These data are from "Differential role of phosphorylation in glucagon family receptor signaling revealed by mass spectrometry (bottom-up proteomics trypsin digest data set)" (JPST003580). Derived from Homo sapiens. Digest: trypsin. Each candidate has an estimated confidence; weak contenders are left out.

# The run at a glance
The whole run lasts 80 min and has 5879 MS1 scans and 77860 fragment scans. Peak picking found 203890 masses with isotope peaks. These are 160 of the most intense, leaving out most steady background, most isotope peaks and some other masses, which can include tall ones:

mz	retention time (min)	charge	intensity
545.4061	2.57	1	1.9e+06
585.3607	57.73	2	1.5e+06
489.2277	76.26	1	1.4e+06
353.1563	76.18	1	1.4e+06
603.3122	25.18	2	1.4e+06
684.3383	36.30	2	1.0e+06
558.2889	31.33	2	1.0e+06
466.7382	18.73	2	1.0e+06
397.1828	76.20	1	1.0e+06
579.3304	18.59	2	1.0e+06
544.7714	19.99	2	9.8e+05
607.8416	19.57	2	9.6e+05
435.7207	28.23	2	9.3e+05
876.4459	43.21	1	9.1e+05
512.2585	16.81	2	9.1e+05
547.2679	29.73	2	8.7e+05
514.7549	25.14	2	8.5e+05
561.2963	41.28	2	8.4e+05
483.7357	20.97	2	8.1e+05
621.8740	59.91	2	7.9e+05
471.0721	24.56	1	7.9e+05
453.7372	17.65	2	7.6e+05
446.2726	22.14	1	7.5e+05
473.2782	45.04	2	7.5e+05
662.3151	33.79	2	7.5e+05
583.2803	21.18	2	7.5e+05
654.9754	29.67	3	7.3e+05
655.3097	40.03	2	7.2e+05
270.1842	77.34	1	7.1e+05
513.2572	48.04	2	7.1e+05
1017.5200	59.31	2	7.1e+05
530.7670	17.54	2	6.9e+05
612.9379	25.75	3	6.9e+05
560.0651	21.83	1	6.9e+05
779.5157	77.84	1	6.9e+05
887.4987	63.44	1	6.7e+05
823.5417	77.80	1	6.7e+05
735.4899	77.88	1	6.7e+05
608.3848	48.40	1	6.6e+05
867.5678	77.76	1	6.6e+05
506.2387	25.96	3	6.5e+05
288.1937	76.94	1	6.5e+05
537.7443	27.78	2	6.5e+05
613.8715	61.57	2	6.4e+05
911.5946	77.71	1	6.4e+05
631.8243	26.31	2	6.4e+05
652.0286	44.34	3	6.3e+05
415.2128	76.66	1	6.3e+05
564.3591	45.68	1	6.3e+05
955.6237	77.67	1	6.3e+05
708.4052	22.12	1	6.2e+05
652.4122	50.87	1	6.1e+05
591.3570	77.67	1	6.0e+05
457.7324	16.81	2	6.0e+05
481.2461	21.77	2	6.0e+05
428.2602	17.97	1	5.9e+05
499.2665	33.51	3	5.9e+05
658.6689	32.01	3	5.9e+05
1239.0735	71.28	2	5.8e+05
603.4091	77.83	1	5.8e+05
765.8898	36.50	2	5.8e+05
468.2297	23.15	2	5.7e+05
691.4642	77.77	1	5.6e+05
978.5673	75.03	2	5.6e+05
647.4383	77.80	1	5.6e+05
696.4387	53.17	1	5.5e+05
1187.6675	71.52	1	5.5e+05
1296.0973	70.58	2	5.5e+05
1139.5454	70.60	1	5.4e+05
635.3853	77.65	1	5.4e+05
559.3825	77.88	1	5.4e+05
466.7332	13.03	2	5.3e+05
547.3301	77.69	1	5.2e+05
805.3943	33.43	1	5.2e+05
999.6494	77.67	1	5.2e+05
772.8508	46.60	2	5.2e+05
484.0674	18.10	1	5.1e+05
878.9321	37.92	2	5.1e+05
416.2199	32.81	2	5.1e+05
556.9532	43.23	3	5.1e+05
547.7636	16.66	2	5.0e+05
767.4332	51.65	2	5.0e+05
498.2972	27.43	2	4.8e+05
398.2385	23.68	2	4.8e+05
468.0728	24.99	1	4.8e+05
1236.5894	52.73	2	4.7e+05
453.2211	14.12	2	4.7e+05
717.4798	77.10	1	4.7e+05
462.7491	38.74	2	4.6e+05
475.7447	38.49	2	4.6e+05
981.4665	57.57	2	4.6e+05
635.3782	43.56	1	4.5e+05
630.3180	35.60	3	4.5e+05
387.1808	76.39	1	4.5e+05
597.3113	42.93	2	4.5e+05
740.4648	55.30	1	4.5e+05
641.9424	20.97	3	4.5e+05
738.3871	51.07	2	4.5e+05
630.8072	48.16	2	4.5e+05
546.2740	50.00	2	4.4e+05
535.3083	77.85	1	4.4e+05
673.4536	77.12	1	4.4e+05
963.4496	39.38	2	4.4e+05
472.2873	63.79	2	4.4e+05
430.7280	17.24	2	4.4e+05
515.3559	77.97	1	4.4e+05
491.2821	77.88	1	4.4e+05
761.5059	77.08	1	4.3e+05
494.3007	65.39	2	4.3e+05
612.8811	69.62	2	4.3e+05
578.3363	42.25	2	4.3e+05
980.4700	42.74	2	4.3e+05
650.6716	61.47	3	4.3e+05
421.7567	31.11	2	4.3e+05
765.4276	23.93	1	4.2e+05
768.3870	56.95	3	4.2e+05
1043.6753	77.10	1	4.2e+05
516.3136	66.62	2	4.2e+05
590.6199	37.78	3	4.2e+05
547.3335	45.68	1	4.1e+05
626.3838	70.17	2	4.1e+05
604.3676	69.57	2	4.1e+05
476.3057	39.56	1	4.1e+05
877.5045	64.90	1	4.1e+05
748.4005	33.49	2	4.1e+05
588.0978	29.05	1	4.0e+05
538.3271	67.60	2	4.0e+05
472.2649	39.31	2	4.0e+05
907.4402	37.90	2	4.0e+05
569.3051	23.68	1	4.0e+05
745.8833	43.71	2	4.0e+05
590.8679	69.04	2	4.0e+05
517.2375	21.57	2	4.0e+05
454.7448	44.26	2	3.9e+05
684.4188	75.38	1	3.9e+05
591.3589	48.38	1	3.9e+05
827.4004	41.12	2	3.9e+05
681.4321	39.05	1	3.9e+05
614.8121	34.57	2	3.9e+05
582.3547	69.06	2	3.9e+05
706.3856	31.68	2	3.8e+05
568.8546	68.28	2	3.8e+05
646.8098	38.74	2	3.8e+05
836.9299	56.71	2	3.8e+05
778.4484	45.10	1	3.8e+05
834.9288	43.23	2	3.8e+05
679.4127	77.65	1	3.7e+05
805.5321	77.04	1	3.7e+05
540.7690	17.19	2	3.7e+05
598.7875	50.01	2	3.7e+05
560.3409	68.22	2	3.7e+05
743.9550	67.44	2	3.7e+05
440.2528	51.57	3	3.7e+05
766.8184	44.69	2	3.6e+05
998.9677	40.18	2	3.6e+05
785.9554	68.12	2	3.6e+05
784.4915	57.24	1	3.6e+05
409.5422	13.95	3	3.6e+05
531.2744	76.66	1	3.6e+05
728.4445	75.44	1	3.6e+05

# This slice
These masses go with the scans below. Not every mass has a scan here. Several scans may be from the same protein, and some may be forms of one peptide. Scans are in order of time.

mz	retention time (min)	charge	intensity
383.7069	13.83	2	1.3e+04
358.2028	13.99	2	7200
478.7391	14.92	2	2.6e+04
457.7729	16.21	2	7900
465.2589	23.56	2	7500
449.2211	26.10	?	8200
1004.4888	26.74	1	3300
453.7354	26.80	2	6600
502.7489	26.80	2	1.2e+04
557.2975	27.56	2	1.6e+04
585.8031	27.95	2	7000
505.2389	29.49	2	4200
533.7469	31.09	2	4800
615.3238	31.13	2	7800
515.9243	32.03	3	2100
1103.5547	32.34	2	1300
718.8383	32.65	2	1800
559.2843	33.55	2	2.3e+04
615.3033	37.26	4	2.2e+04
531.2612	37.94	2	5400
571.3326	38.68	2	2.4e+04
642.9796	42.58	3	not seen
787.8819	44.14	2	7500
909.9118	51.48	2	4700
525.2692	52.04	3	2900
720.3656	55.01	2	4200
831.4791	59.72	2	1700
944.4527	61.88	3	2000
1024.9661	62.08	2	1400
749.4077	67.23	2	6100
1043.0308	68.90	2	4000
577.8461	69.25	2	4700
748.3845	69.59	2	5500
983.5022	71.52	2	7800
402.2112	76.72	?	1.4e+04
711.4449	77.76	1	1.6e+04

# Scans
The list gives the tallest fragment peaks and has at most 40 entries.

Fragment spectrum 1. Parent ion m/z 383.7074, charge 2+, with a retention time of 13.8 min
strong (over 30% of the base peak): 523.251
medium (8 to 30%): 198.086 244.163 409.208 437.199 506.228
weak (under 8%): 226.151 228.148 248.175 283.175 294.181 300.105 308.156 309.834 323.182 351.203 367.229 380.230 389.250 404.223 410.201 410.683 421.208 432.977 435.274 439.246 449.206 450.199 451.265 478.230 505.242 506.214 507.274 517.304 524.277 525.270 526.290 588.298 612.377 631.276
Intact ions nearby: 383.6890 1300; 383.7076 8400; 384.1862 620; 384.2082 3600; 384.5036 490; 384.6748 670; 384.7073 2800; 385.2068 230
Suggested sequence: unassigned

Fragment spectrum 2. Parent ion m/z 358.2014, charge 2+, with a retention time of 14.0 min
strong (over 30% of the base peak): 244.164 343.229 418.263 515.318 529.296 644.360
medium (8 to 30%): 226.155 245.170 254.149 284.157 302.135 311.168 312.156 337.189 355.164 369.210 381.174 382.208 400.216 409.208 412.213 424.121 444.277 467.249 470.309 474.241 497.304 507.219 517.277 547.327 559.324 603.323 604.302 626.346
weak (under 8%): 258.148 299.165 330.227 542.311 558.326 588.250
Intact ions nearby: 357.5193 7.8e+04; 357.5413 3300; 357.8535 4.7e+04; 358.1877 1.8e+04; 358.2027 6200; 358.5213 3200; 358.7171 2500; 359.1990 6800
Suggested sequence: AEATVPK (99%)
Assignments:
226.155: y2-18
244.164: y2
343.229: y3
355.164: b4-18
369.210: internal ATVP
444.277: y4
497.304: y5-18
515.318: y5
626.346: y6-18
644.360: y6

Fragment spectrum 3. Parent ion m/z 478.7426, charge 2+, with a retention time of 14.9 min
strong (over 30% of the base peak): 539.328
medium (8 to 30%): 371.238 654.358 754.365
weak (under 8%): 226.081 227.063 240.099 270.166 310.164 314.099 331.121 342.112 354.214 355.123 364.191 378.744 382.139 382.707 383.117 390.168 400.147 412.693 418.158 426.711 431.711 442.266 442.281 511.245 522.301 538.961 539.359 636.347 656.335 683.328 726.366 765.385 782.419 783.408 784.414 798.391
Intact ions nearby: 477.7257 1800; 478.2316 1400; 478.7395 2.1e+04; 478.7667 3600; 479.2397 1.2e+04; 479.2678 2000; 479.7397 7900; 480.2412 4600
Suggested sequence: SSQDPAPVR (99%)
Assignments:
270.166: y5^2
354.214: y3-17
371.238: y3
382.707: y7-18^2
400.147: b4-18
418.158: b4
426.711: y8-17^2
442.281: y4
522.301: y5-17
539.328: y5
636.347: y6-18
654.358: y6
765.385: y7-17
782.419: y7

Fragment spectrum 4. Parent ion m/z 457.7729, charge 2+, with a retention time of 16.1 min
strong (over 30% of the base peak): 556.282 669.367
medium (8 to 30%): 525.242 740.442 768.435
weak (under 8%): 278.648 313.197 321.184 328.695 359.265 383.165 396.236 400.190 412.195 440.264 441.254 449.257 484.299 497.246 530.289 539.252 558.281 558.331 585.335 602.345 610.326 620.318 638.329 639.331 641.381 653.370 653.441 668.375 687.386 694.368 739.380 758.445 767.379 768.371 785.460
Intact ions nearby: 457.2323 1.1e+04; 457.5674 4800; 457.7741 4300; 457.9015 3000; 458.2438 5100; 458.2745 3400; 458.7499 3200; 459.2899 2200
Suggested sequence: (+57.02)-VRQDLVK (85%); or anything else (15%)
Assignments:
278.648: b4^2
313.197: b2
359.265: y3
400.190: internal RQD
441.254: b3
449.257: precursor-17^2
539.252: b4-17
556.282: b4
602.345: y5
669.367: b5
740.442: y6-18
758.445: y6
768.435: b6

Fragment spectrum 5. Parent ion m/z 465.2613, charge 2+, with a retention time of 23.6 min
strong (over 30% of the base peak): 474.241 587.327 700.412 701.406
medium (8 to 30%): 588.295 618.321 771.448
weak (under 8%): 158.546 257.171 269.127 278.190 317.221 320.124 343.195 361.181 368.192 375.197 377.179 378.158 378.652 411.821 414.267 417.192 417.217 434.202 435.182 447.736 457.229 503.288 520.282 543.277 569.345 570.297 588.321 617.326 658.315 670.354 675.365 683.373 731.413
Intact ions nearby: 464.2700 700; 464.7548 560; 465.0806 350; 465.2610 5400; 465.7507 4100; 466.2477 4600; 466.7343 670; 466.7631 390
Suggested sequence: (+57.02)-TALLGGGQR (85%); or anything else (15%)
Assignments:
343.195: b3
417.217: y4
474.241: y5
570.297: y6-17
587.327: y6
683.373: y7-17
700.412: y7
771.448: y8

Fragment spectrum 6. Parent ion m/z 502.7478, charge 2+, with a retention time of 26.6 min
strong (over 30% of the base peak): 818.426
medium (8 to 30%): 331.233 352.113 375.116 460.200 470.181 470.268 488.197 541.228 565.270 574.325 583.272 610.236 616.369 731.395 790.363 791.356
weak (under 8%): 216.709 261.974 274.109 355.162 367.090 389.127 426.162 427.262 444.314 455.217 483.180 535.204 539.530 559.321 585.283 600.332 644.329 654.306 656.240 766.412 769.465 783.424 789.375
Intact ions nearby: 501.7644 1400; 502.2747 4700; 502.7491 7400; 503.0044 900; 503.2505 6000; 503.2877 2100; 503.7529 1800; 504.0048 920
Suggested sequence: DASDDGILAK (99%)
Assignments:
331.233: y3
375.116: internal SDDG
389.127: b4
444.314: y4
616.369: y6
656.240: b7-18
731.395: y7
818.426: y8

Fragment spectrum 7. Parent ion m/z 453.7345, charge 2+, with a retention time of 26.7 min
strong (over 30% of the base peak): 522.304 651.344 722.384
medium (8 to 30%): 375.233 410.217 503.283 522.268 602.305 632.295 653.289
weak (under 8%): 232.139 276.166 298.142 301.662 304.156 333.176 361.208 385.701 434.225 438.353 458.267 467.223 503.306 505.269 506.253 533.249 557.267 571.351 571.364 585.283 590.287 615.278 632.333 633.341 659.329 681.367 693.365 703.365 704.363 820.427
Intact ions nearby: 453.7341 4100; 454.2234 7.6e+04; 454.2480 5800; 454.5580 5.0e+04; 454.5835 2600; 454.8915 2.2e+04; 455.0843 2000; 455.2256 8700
Suggested sequence: SPAEFVTR (99%)
Assignments:
276.166: y2
298.142: internal PAE
375.233: y3
410.217: y7^2
505.269: y4-17
522.304: y4
633.341: y5-18
651.344: y5
704.363: y6-18
722.384: y6

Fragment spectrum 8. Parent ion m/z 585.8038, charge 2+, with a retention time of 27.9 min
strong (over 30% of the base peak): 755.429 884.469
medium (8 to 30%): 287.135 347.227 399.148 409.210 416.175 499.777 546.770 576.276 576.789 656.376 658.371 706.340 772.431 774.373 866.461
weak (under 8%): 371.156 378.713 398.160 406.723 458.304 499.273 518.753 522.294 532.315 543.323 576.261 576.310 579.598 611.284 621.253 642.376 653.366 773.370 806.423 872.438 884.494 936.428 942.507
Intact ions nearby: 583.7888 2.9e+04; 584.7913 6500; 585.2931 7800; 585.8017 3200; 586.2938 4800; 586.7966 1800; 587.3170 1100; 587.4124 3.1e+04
Suggested sequence: (+57.02)-TQEPPVDLSK (30%); or anything else (70%)
Assignments:
287.135: b2
347.227: y3
398.160: b3-18
399.148: b3-17
416.175: b3
576.789: precursor-18^2
658.371: y6
755.429: y7
866.461: y8-18
884.469: y8

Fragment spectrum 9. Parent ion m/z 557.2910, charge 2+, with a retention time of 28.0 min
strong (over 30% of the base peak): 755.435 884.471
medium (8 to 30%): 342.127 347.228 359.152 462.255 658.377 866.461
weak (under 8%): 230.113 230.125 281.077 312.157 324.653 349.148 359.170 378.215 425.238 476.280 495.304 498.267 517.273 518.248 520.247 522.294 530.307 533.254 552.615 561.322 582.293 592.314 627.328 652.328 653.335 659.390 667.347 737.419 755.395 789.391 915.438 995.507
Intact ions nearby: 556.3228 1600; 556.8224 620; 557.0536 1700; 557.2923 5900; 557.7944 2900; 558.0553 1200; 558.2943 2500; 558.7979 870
Suggested sequence: TQEPPVDLSK (99%)
Assignments:
230.113: b2
312.157: internal PVD
342.127: b3-17
347.228: y3
359.152: b3
378.215: y7^2
425.238: internal PVDL
462.255: y4
522.294: internal PPVDL
561.322: y5
652.328: b6
658.377: y6
737.419: y7-18
755.435: y7
866.461: y8-18
884.471: y8
995.507: y9-17

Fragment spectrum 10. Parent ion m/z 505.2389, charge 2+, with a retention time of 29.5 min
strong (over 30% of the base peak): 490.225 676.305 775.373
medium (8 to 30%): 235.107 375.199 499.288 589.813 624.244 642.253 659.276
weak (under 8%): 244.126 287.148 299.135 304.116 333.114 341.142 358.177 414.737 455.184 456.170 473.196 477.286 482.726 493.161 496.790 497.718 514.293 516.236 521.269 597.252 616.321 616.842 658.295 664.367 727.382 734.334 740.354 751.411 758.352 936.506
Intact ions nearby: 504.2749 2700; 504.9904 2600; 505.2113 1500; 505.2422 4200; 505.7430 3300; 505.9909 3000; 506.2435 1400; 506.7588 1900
Suggested sequence: AYVWDNNK (98%)
Assignments:
235.107: b2
375.199: y3
473.196: y4-17
490.225: y4
658.295: y5-18
659.276: y5-17
676.305: y5
758.352: y6-17
775.373: y6

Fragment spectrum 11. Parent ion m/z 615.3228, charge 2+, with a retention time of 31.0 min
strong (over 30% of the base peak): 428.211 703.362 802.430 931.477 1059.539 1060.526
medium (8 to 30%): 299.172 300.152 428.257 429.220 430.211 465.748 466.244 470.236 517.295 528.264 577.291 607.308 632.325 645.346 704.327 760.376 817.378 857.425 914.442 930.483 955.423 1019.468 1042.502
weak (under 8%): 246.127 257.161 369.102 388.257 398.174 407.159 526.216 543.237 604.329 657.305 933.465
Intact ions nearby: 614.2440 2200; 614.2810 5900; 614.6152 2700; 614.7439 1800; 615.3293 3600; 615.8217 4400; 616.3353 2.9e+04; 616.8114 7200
Suggested sequence: (+57.02)-IQEVADELQK (85%); or anything else (15%)
Assignments:
257.161: y2-18
299.172: b2
388.257: y3
428.211: b3
466.244: y8^2
517.295: y4
632.325: y5
703.362: y6
802.430: y7
914.442: y8-17
931.477: y8
1042.502: y9-17
1059.539: y9

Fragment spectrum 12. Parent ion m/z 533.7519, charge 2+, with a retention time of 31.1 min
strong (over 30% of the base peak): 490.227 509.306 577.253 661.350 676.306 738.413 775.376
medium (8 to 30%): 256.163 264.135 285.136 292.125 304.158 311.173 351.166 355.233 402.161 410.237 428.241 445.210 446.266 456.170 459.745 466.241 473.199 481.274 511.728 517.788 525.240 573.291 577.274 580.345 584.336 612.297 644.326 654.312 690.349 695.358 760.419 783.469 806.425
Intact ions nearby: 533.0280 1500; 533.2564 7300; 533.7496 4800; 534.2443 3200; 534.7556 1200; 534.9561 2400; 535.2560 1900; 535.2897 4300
Suggested sequence: (+57.02)-AYVWDNNK (35%); or anything else (65%)
Assignments:
264.135: a2
292.125: b2
473.199: y4-17
490.227: y4
525.240: precursor-17^2
577.274: b4
676.306: y5
775.376: y6

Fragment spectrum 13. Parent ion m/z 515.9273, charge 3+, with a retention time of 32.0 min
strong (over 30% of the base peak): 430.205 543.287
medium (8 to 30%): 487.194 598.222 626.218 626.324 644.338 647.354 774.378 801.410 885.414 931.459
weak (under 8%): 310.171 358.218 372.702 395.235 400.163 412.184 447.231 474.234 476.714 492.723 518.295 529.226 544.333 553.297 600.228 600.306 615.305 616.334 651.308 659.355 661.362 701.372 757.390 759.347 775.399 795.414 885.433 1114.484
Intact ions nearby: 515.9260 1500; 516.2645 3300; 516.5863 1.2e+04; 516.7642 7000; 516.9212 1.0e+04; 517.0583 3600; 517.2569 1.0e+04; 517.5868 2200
Suggested sequence: (+57.02)-RTDLTQDDFHLK (70%); or anything else (30%)
Assignments:
400.163: internal DFH
430.205: b3
492.723: b8-18^2
543.287: b4
544.333: y4
626.324: b5-18
644.338: b5
659.355: y5
774.378: y6
885.414: y7-17

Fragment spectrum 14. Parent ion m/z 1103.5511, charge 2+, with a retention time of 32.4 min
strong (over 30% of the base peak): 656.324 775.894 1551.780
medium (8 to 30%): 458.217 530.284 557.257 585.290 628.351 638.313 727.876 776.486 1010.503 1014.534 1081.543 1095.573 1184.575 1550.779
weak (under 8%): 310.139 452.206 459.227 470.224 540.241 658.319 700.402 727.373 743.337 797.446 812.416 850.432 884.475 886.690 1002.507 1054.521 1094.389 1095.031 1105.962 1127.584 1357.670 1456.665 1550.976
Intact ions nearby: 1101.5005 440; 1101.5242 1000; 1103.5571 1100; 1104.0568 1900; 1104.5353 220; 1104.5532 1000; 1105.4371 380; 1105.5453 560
Suggested sequence: VSPTEAAPPATGDQSPGLGTQPK (99%)
Assignments:
470.224: internal PTEAA
530.284: y5
585.290: b6
638.313: b7-18
656.324: b7
700.402: y7
727.373: y15^2
775.894: y16^2
797.446: y8
850.432: b9
884.475: y9
1010.503: y21^2
1095.031: precursor-17^2
1127.584: y11
1184.575: y12
1550.779: y16

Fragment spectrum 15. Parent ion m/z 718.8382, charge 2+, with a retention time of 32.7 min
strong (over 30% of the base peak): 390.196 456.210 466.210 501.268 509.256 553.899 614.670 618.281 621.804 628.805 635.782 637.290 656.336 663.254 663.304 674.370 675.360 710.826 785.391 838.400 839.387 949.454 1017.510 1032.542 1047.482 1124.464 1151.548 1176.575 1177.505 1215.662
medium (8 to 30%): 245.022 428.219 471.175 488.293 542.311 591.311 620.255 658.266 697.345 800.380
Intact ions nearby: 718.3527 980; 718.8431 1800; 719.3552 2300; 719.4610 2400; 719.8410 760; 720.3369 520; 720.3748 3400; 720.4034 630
Suggested sequence: unknown

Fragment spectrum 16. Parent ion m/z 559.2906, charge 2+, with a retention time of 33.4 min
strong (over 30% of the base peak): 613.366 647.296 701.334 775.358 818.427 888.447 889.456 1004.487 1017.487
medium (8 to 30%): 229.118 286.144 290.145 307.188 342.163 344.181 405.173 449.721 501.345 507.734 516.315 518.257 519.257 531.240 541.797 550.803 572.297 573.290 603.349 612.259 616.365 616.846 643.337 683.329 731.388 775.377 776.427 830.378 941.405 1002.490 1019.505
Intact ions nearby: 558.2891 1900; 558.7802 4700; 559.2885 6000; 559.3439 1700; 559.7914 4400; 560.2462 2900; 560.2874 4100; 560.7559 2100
Compared with scan 6, the neutral mass is about 113.09 Da heavier. The peaks in common include scan 6's y6, y7 and y8.
Suggested sequence: LDASDDGILAK (99%)
Assignments:
229.118: b2
501.345: y5
616.365: y6
731.388: y7
818.427: y8
889.456: y9
1004.487: y10

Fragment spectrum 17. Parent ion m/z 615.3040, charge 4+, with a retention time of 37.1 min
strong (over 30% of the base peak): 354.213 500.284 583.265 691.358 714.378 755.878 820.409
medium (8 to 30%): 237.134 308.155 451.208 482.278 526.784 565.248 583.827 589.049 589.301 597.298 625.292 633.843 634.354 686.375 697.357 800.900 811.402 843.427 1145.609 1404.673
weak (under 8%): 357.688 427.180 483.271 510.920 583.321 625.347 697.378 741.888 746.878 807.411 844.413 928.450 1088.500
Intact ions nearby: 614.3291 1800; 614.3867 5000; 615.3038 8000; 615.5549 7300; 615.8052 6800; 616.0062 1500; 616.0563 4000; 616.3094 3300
Suggested sequence: none found

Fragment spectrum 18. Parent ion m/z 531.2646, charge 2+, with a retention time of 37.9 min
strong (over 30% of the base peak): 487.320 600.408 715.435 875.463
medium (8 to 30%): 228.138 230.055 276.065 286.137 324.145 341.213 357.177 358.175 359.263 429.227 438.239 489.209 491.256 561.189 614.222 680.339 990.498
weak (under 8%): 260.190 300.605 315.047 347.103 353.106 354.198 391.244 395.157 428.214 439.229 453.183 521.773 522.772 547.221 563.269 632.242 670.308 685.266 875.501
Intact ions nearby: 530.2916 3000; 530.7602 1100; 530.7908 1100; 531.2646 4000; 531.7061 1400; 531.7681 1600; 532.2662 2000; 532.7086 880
Suggested sequence: ADC(+57.02)DLGAVLK (99%)
Assignments:
276.065: internal DC(+57.02)
347.103: b3
357.177: internal DLGA
359.263: y3
429.227: y8-18^2
438.239: y8^2
487.320: y5
600.408: y6
614.222: b6-18
632.242: b6
685.266: b7-18
715.435: y7
875.463: y8
990.498: y9

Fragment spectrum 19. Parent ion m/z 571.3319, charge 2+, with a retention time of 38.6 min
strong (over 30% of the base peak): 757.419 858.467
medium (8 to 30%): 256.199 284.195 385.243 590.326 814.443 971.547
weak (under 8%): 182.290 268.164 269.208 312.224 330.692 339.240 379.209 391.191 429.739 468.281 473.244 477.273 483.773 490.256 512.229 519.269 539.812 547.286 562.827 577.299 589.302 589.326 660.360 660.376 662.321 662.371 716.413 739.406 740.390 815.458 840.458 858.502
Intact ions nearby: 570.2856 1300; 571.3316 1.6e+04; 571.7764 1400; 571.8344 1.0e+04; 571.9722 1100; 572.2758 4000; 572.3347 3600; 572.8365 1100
Suggested sequence: LGLTPEQKQK (99%)
Assignments:
256.199: a3
284.195: b3
330.692: y5^2
379.209: y6^2
385.243: b4
429.739: y7^2
477.273: y8-18^2
562.827: precursor-17^2
660.360: y5
739.406: b7
740.390: y6-17
757.419: y6
840.458: y7-18
858.467: y7
971.547: y8

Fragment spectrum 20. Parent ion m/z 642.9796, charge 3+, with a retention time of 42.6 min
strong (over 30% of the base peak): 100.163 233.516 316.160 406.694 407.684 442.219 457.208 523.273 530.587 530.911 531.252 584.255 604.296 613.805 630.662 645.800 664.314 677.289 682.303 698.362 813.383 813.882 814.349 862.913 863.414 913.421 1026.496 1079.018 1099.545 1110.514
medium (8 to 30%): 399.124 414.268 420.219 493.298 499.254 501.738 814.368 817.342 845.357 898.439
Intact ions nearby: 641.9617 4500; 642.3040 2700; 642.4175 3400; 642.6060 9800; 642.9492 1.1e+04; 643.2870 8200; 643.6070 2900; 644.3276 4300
Suggested sequence: TTVDDGIQAIVHC(+57.02)PDTGK (90%)
Assignments:
407.684: y7^2
457.208: y8^2
499.254: y5-18
604.296: y11-18^2
677.289: y6
698.362: y13^2
813.383: y15^2
813.882: y15^2 13C
814.349: y7
862.913: y16^2
863.414: y16^2 13C
913.421: y8
1026.496: y9

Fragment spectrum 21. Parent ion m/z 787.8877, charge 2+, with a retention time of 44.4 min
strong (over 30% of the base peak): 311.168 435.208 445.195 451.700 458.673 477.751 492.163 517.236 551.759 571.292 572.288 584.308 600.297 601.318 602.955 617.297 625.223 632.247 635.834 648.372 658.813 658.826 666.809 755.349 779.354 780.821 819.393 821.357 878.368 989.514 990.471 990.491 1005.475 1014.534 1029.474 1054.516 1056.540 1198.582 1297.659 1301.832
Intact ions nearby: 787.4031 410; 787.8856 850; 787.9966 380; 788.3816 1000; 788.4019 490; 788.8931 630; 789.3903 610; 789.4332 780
Suggested sequence: VQAERPDTMLGVVC(+57.02) (55%); or anything else (45%)
Assignments:
571.292: b10^2
584.308: b5
779.354: b7-17
1198.582: b11
1297.659: b12

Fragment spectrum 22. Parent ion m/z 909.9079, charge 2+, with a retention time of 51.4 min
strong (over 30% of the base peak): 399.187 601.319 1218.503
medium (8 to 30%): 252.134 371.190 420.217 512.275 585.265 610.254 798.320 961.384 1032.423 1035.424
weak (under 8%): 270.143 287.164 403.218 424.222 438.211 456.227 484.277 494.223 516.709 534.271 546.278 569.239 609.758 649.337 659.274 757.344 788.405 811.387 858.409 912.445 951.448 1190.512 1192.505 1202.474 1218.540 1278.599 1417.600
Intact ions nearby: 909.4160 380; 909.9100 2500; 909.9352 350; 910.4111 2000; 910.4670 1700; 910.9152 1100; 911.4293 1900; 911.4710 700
Suggested sequence: HLC(+57.02)GDTNYAWPTAEIA (85%); or anything else (15%)
Assignments:
252.134: internal PTA-18
270.143: internal PTA
399.187: internal PTAE
403.218: y4
456.227: internal AWPT
512.275: internal PTAEI
516.709: b9^2
601.319: y6
609.758: b10^2
798.320: b7
961.384: b8
1032.423: b9
1190.512: a10
1218.503: b10

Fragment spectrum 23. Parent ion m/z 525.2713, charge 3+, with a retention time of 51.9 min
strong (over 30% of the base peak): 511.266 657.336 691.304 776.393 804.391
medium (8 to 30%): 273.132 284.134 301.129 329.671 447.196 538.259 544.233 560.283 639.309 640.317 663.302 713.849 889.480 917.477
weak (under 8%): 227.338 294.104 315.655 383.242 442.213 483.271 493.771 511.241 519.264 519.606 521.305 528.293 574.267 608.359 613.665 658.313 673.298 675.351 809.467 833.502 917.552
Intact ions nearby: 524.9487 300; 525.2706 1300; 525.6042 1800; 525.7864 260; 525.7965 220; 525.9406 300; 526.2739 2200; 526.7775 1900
Suggested sequence: EREEFLIPIYHQ (99%)
Assignments:
273.132: internal YH-28
284.134: y2
301.129: internal YH
447.196: y3
511.266: internal PIYH
519.264: precursor-18^3
519.606: precursor-17^3
544.233: b4
560.283: y4
640.317: y5-17
657.336: y5
673.298: b5-18
691.304: b5
776.393: a6
804.391: b6
889.480: a7
917.477: b7

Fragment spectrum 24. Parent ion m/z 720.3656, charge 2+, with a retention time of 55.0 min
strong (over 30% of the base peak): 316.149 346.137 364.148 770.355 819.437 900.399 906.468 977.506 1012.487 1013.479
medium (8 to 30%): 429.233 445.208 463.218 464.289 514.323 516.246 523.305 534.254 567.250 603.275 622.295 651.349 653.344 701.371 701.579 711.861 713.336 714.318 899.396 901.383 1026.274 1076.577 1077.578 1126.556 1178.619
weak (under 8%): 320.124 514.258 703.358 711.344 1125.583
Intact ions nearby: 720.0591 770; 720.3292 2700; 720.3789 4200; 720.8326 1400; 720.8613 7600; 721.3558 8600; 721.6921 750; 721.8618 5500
Suggested sequence: DFTVASPAEFVTR (90%)
Assignments:
346.137: b3-18
364.148: b3
445.208: b4-18
463.218: b4
516.246: b5-18
534.254: b5
603.275: b6-18
651.349: y5
711.344: precursor-18^2
711.861: precursor-17^2
819.437: y7
900.399: b9-18
906.468: y8
977.506: y9
1076.577: y10
1077.578: y10 13C
Probably mixed in: SDLLLEGFNNYR/2 at m/z 720.86, with b3 316.149, b4 429.233, y5 713.336, y6 770.355, y7 899.396, y8 1012.487

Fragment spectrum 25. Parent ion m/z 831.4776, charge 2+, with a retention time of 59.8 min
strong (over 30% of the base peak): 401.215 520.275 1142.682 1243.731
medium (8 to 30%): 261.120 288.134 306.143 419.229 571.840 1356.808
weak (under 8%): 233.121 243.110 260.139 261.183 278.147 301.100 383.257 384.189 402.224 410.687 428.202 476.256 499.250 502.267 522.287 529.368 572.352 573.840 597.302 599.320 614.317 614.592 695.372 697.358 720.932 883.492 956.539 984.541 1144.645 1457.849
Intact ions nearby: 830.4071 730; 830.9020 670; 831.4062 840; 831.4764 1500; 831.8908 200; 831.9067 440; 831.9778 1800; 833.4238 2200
Suggested sequence: (+57.02)-FTITPSTTQVVGILK (40%); or anything else (60%)
Assignments:
278.147: a2
288.134: b2-18
306.143: b2
401.215: b3-18
419.229: b3
502.267: b4-18
520.275: b4
529.368: y5
571.840: y11^2
599.320: b5-18
614.317: internal PSTTQV
1142.682: y11
1243.731: y12
1356.808: y13
1457.849: y14

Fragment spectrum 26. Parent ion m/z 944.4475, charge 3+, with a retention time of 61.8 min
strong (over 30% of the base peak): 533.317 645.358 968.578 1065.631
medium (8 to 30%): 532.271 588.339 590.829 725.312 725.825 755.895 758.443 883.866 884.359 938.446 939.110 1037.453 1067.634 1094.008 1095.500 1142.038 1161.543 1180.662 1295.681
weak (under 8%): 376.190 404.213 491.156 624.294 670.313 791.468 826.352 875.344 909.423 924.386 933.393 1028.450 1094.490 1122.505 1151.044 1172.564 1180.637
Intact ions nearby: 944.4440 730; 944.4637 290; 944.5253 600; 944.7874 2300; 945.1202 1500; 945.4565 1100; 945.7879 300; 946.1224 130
Suggested sequence: LFDLVC(+57.02)HEFC(+57.02)QSDDPPIILQEQK (99%)
Assignments:
376.190: b3
404.213: y3
491.156: internal C(+57.02)QSD
532.271: y4
533.317: y9^2
588.339: b5
590.829: y10^2
645.358: y5
725.312: b11^2
755.895: y13^2
758.443: y6
826.352: b13^2
875.344: b14-17^2
883.866: b14^2
909.423: y15^2
938.446: precursor-18^3
968.578: y8
1028.450: b17-18^2
1037.453: b17^2
1065.631: y9
1094.008: b18^2
1122.505: y18^2
1142.038: b19-17^2
1161.543: b9
1180.662: y10
1295.681: y11

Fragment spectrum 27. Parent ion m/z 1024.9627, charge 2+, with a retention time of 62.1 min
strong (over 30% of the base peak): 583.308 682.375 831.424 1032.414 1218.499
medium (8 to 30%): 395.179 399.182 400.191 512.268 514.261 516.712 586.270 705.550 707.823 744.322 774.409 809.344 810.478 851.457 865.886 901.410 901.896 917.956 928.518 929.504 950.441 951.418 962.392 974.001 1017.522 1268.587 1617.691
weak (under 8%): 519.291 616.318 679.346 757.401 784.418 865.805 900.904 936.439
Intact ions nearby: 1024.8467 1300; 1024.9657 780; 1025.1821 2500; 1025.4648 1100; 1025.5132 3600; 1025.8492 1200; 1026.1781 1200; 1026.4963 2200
Compared with scan 22, the neutral mass is about 230.11 Da heavier. The peaks in common include scan 22's b9, b9^2 and b10. Shifted by that mass: that scan's y6 to 831.424 (y8 here).
Suggested sequence: HLC(+57.02)GDTNYAWPTAEIAVM (90%)
Assignments:
512.268: internal PTAEI
516.712: b9^2
583.308: internal PTAEIA
744.322: b13^2
831.424: y8
900.904: b16^2
950.441: b17^2
1017.522: y9
1032.414: b9
1218.499: b10

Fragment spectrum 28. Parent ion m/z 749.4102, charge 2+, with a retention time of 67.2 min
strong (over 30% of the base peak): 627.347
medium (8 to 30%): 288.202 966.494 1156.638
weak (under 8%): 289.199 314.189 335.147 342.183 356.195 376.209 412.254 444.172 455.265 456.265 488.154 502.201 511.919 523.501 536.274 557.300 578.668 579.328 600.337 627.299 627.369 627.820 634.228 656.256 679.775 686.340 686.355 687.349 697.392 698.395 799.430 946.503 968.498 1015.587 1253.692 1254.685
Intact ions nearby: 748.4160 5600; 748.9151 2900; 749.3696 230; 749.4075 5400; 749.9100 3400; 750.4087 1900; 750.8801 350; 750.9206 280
Suggested sequence: MLPPLFLEPGDLR (99%)
Assignments:
288.202: y2
314.189: a3
342.183: b3
455.265: internal PPLF
557.300: y5
600.337: internal PLFLE
627.347: y11^2
686.340: y6
697.392: internal PPLFLE
799.430: y7
946.503: y8
1156.638: y10
1253.692: y11
1254.685: y11 13C

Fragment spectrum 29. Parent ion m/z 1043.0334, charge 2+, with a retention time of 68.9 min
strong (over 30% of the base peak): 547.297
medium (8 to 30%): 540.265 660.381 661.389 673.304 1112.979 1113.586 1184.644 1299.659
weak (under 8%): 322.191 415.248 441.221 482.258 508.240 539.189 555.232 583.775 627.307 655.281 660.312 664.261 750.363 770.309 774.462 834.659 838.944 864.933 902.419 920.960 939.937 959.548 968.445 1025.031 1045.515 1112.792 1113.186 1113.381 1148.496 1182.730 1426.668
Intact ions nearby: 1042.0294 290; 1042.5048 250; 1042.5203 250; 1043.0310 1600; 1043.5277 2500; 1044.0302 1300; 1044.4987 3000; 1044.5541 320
Suggested sequence: ETVLDDLDPENALLPAGFR (90%)
Assignments:
322.191: y2
540.265: b5-18
547.297: y5
660.381: y6
673.304: b6
1184.644: y11
1299.659: y12

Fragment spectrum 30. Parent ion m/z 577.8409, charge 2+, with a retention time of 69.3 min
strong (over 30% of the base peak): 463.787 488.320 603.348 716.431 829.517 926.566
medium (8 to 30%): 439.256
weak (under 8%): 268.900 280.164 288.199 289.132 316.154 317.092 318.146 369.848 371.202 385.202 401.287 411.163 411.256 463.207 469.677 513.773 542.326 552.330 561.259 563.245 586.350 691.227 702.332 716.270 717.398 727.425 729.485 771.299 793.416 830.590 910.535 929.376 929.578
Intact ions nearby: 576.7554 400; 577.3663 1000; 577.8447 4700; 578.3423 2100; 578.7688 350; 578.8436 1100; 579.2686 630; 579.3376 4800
Suggested sequence: DLPLIDSLIR (99%)
Assignments:
288.199: y2
401.287: y3
439.256: b4
463.787: y8^2
488.320: y4
603.348: y5
716.431: y6
829.517: y7
926.566: y8

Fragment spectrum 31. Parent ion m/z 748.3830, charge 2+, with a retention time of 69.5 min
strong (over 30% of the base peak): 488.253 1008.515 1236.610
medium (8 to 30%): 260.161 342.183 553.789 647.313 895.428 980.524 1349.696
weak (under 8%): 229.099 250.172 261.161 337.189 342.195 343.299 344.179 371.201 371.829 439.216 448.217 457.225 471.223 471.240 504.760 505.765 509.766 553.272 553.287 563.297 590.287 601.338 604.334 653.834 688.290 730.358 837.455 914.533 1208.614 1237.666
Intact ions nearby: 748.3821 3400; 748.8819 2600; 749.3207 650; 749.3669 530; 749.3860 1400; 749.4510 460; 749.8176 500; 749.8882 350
Suggested sequence: RVDFETFLPMLQ (99%)
Assignments:
229.099: internal PM
260.161: y2
261.161: internal FL
342.183: internal LPM
371.201: b3
439.216: b7-18^2
448.217: b7^2
471.223: y4-17
488.253: y4
504.760: b8^2
553.287: b9^2
553.789: b9^2 13C
601.338: y5
647.313: b5
730.358: b6-18
895.428: b7
980.524: a8
1008.515: b8
1208.614: a10
1236.610: b10
1349.696: b11

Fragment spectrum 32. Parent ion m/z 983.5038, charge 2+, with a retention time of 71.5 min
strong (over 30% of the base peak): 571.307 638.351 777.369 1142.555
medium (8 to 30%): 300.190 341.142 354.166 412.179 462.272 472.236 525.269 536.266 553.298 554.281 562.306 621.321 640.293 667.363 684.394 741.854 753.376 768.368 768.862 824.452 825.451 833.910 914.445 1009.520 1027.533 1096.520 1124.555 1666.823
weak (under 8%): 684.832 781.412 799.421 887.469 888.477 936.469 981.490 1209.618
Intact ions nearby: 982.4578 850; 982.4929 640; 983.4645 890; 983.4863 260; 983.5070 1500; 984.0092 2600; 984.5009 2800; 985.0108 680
Suggested sequence: QLETVLDDLDPENALLPA (90%)
Assignments:
300.190: y3
354.166: b3-17
412.179: internal PENA
472.236: b4
525.269: internal PENAL
553.298: b5-18
554.281: b5-17
571.307: b5
638.351: internal PENALL
667.363: b6-17
684.394: b6
781.412: b7-18
799.421: b7
824.452: y8
914.445: b8
1009.520: b9-18
1027.533: b9
1124.555: b10-18
1142.555: b10
1666.823: b15

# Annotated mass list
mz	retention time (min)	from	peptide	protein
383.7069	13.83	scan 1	unknown	-
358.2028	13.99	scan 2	AEATVPK	PCCB
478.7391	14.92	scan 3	SSQDPAPVR	PCCB
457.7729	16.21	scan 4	(+57.02)-VRQDLVK	PDHX
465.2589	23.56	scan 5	(+57.02)-TALLGGGQR	PCCB
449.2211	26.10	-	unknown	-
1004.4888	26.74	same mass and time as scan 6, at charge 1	DASDDGILAK	PDHX
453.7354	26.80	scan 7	SPAEFVTR	ACACA (or a close relative)
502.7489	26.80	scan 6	DASDDGILAK	PDHX
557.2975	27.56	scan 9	TQEPPVDLSK	MYL6B
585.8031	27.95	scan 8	(+57.02)-TQEPPVDLSK (only a guess)	MYL6B, if the peptide is right
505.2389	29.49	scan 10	AYVWDNNK	ACACA
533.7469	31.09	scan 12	(+57.02)-AYVWDNNK (only a guess)	ACACA, if the peptide is right
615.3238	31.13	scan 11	(+57.02)-IQEVADELQK	ARF4
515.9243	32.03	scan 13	(+57.02)-RTDLTQDDFHLK (uncertain)	SAAL1, if the peptide is right
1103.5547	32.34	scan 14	VSPTEAAPPATGDQSPGLGTQPK	ZZEF1
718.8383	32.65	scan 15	unknown	-
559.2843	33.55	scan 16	LDASDDGILAK	PDHX
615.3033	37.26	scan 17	unknown	-
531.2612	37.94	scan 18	ADC(+57.02)DLGAVLK	PDHX
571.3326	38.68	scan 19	LGLTPEQKQK	AIFM1
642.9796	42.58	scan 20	TTVDDGIQAIVHC(+57.02)PDTGK	SAAL1
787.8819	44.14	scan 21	VQAERPDTMLGVVC(+57.02) (uncertain)	ACACA, if the peptide is right
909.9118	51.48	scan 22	HLC(+57.02)GDTNYAWPTAEIA	PCCB
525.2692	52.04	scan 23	EREEFLIPIYHQ	ACACA
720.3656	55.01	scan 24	DFTVASPAEFVTR	ACACA (or a close relative)
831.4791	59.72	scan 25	(+57.02)-FTITPSTTQVVGILK (only a guess)	CAPZA2, if the peptide is right
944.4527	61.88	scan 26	LFDLVC(+57.02)HEFC(+57.02)QSDDPPIILQEQK	SAAL1
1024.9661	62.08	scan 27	HLC(+57.02)GDTNYAWPTAEIAVM	PCCB
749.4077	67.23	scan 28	MLPPLFLEPGDLR	MT-CO2
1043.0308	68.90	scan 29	ETVLDDLDPENALLPAGFR	TMOD3
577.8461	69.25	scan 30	DLPLIDSLIR	SAAL1
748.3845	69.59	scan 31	RVDFETFLPMLQ	MYL6B
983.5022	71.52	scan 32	QLETVLDDLDPENALLPA	TMOD3
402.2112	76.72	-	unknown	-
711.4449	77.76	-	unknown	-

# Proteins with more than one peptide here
- Scans 2, 3, 5, 22 and 27: 5 peptides of Propionyl-CoA carboxylase beta chain, mitochondrial (PCCB, P05166). These scans cover residues 45-53, 281-289, 420-426 and 446-463 of its 539 residues.
- Scans 4, 6, 16 and 18: 4 peptides of Pyruvate dehydrogenase protein X component, mitochondrial (PDHX, O00330). These scans cover residues 102-112 and 305-321 of its 501 residues.
- Scans 7, 10, 23 and 24: 4 peptides of Acetyl-CoA carboxylase 1 (ACACA, Q13085). These scans cover residues 99-111, 2170-2181 and 2261-2268 of its 2346 residues. 2 of the peptides could also come from a close relative. Scans 12 and 21 may belong here too.
- Scans 9 and 31: 2 peptides of Myosin light chain 6B (MYL6B, P14649). These scans cover residues 47-56 and 121-132 of its 208 residues. Scan 8 may belong here too.
- Scans 20, 26 and 30: 3 peptides of Protein SAAL1 (SAAL1, Q96ER3). These scans cover residues 275-292, 298-320 and 349-358 of its 474 residues. Scan 13 may belong here too.
- Scans 29 and 32: 2 peptides of Tropomodulin-3 (TMOD3, Q9NYL9). These scans cover residues 31-51 of its 352 residues.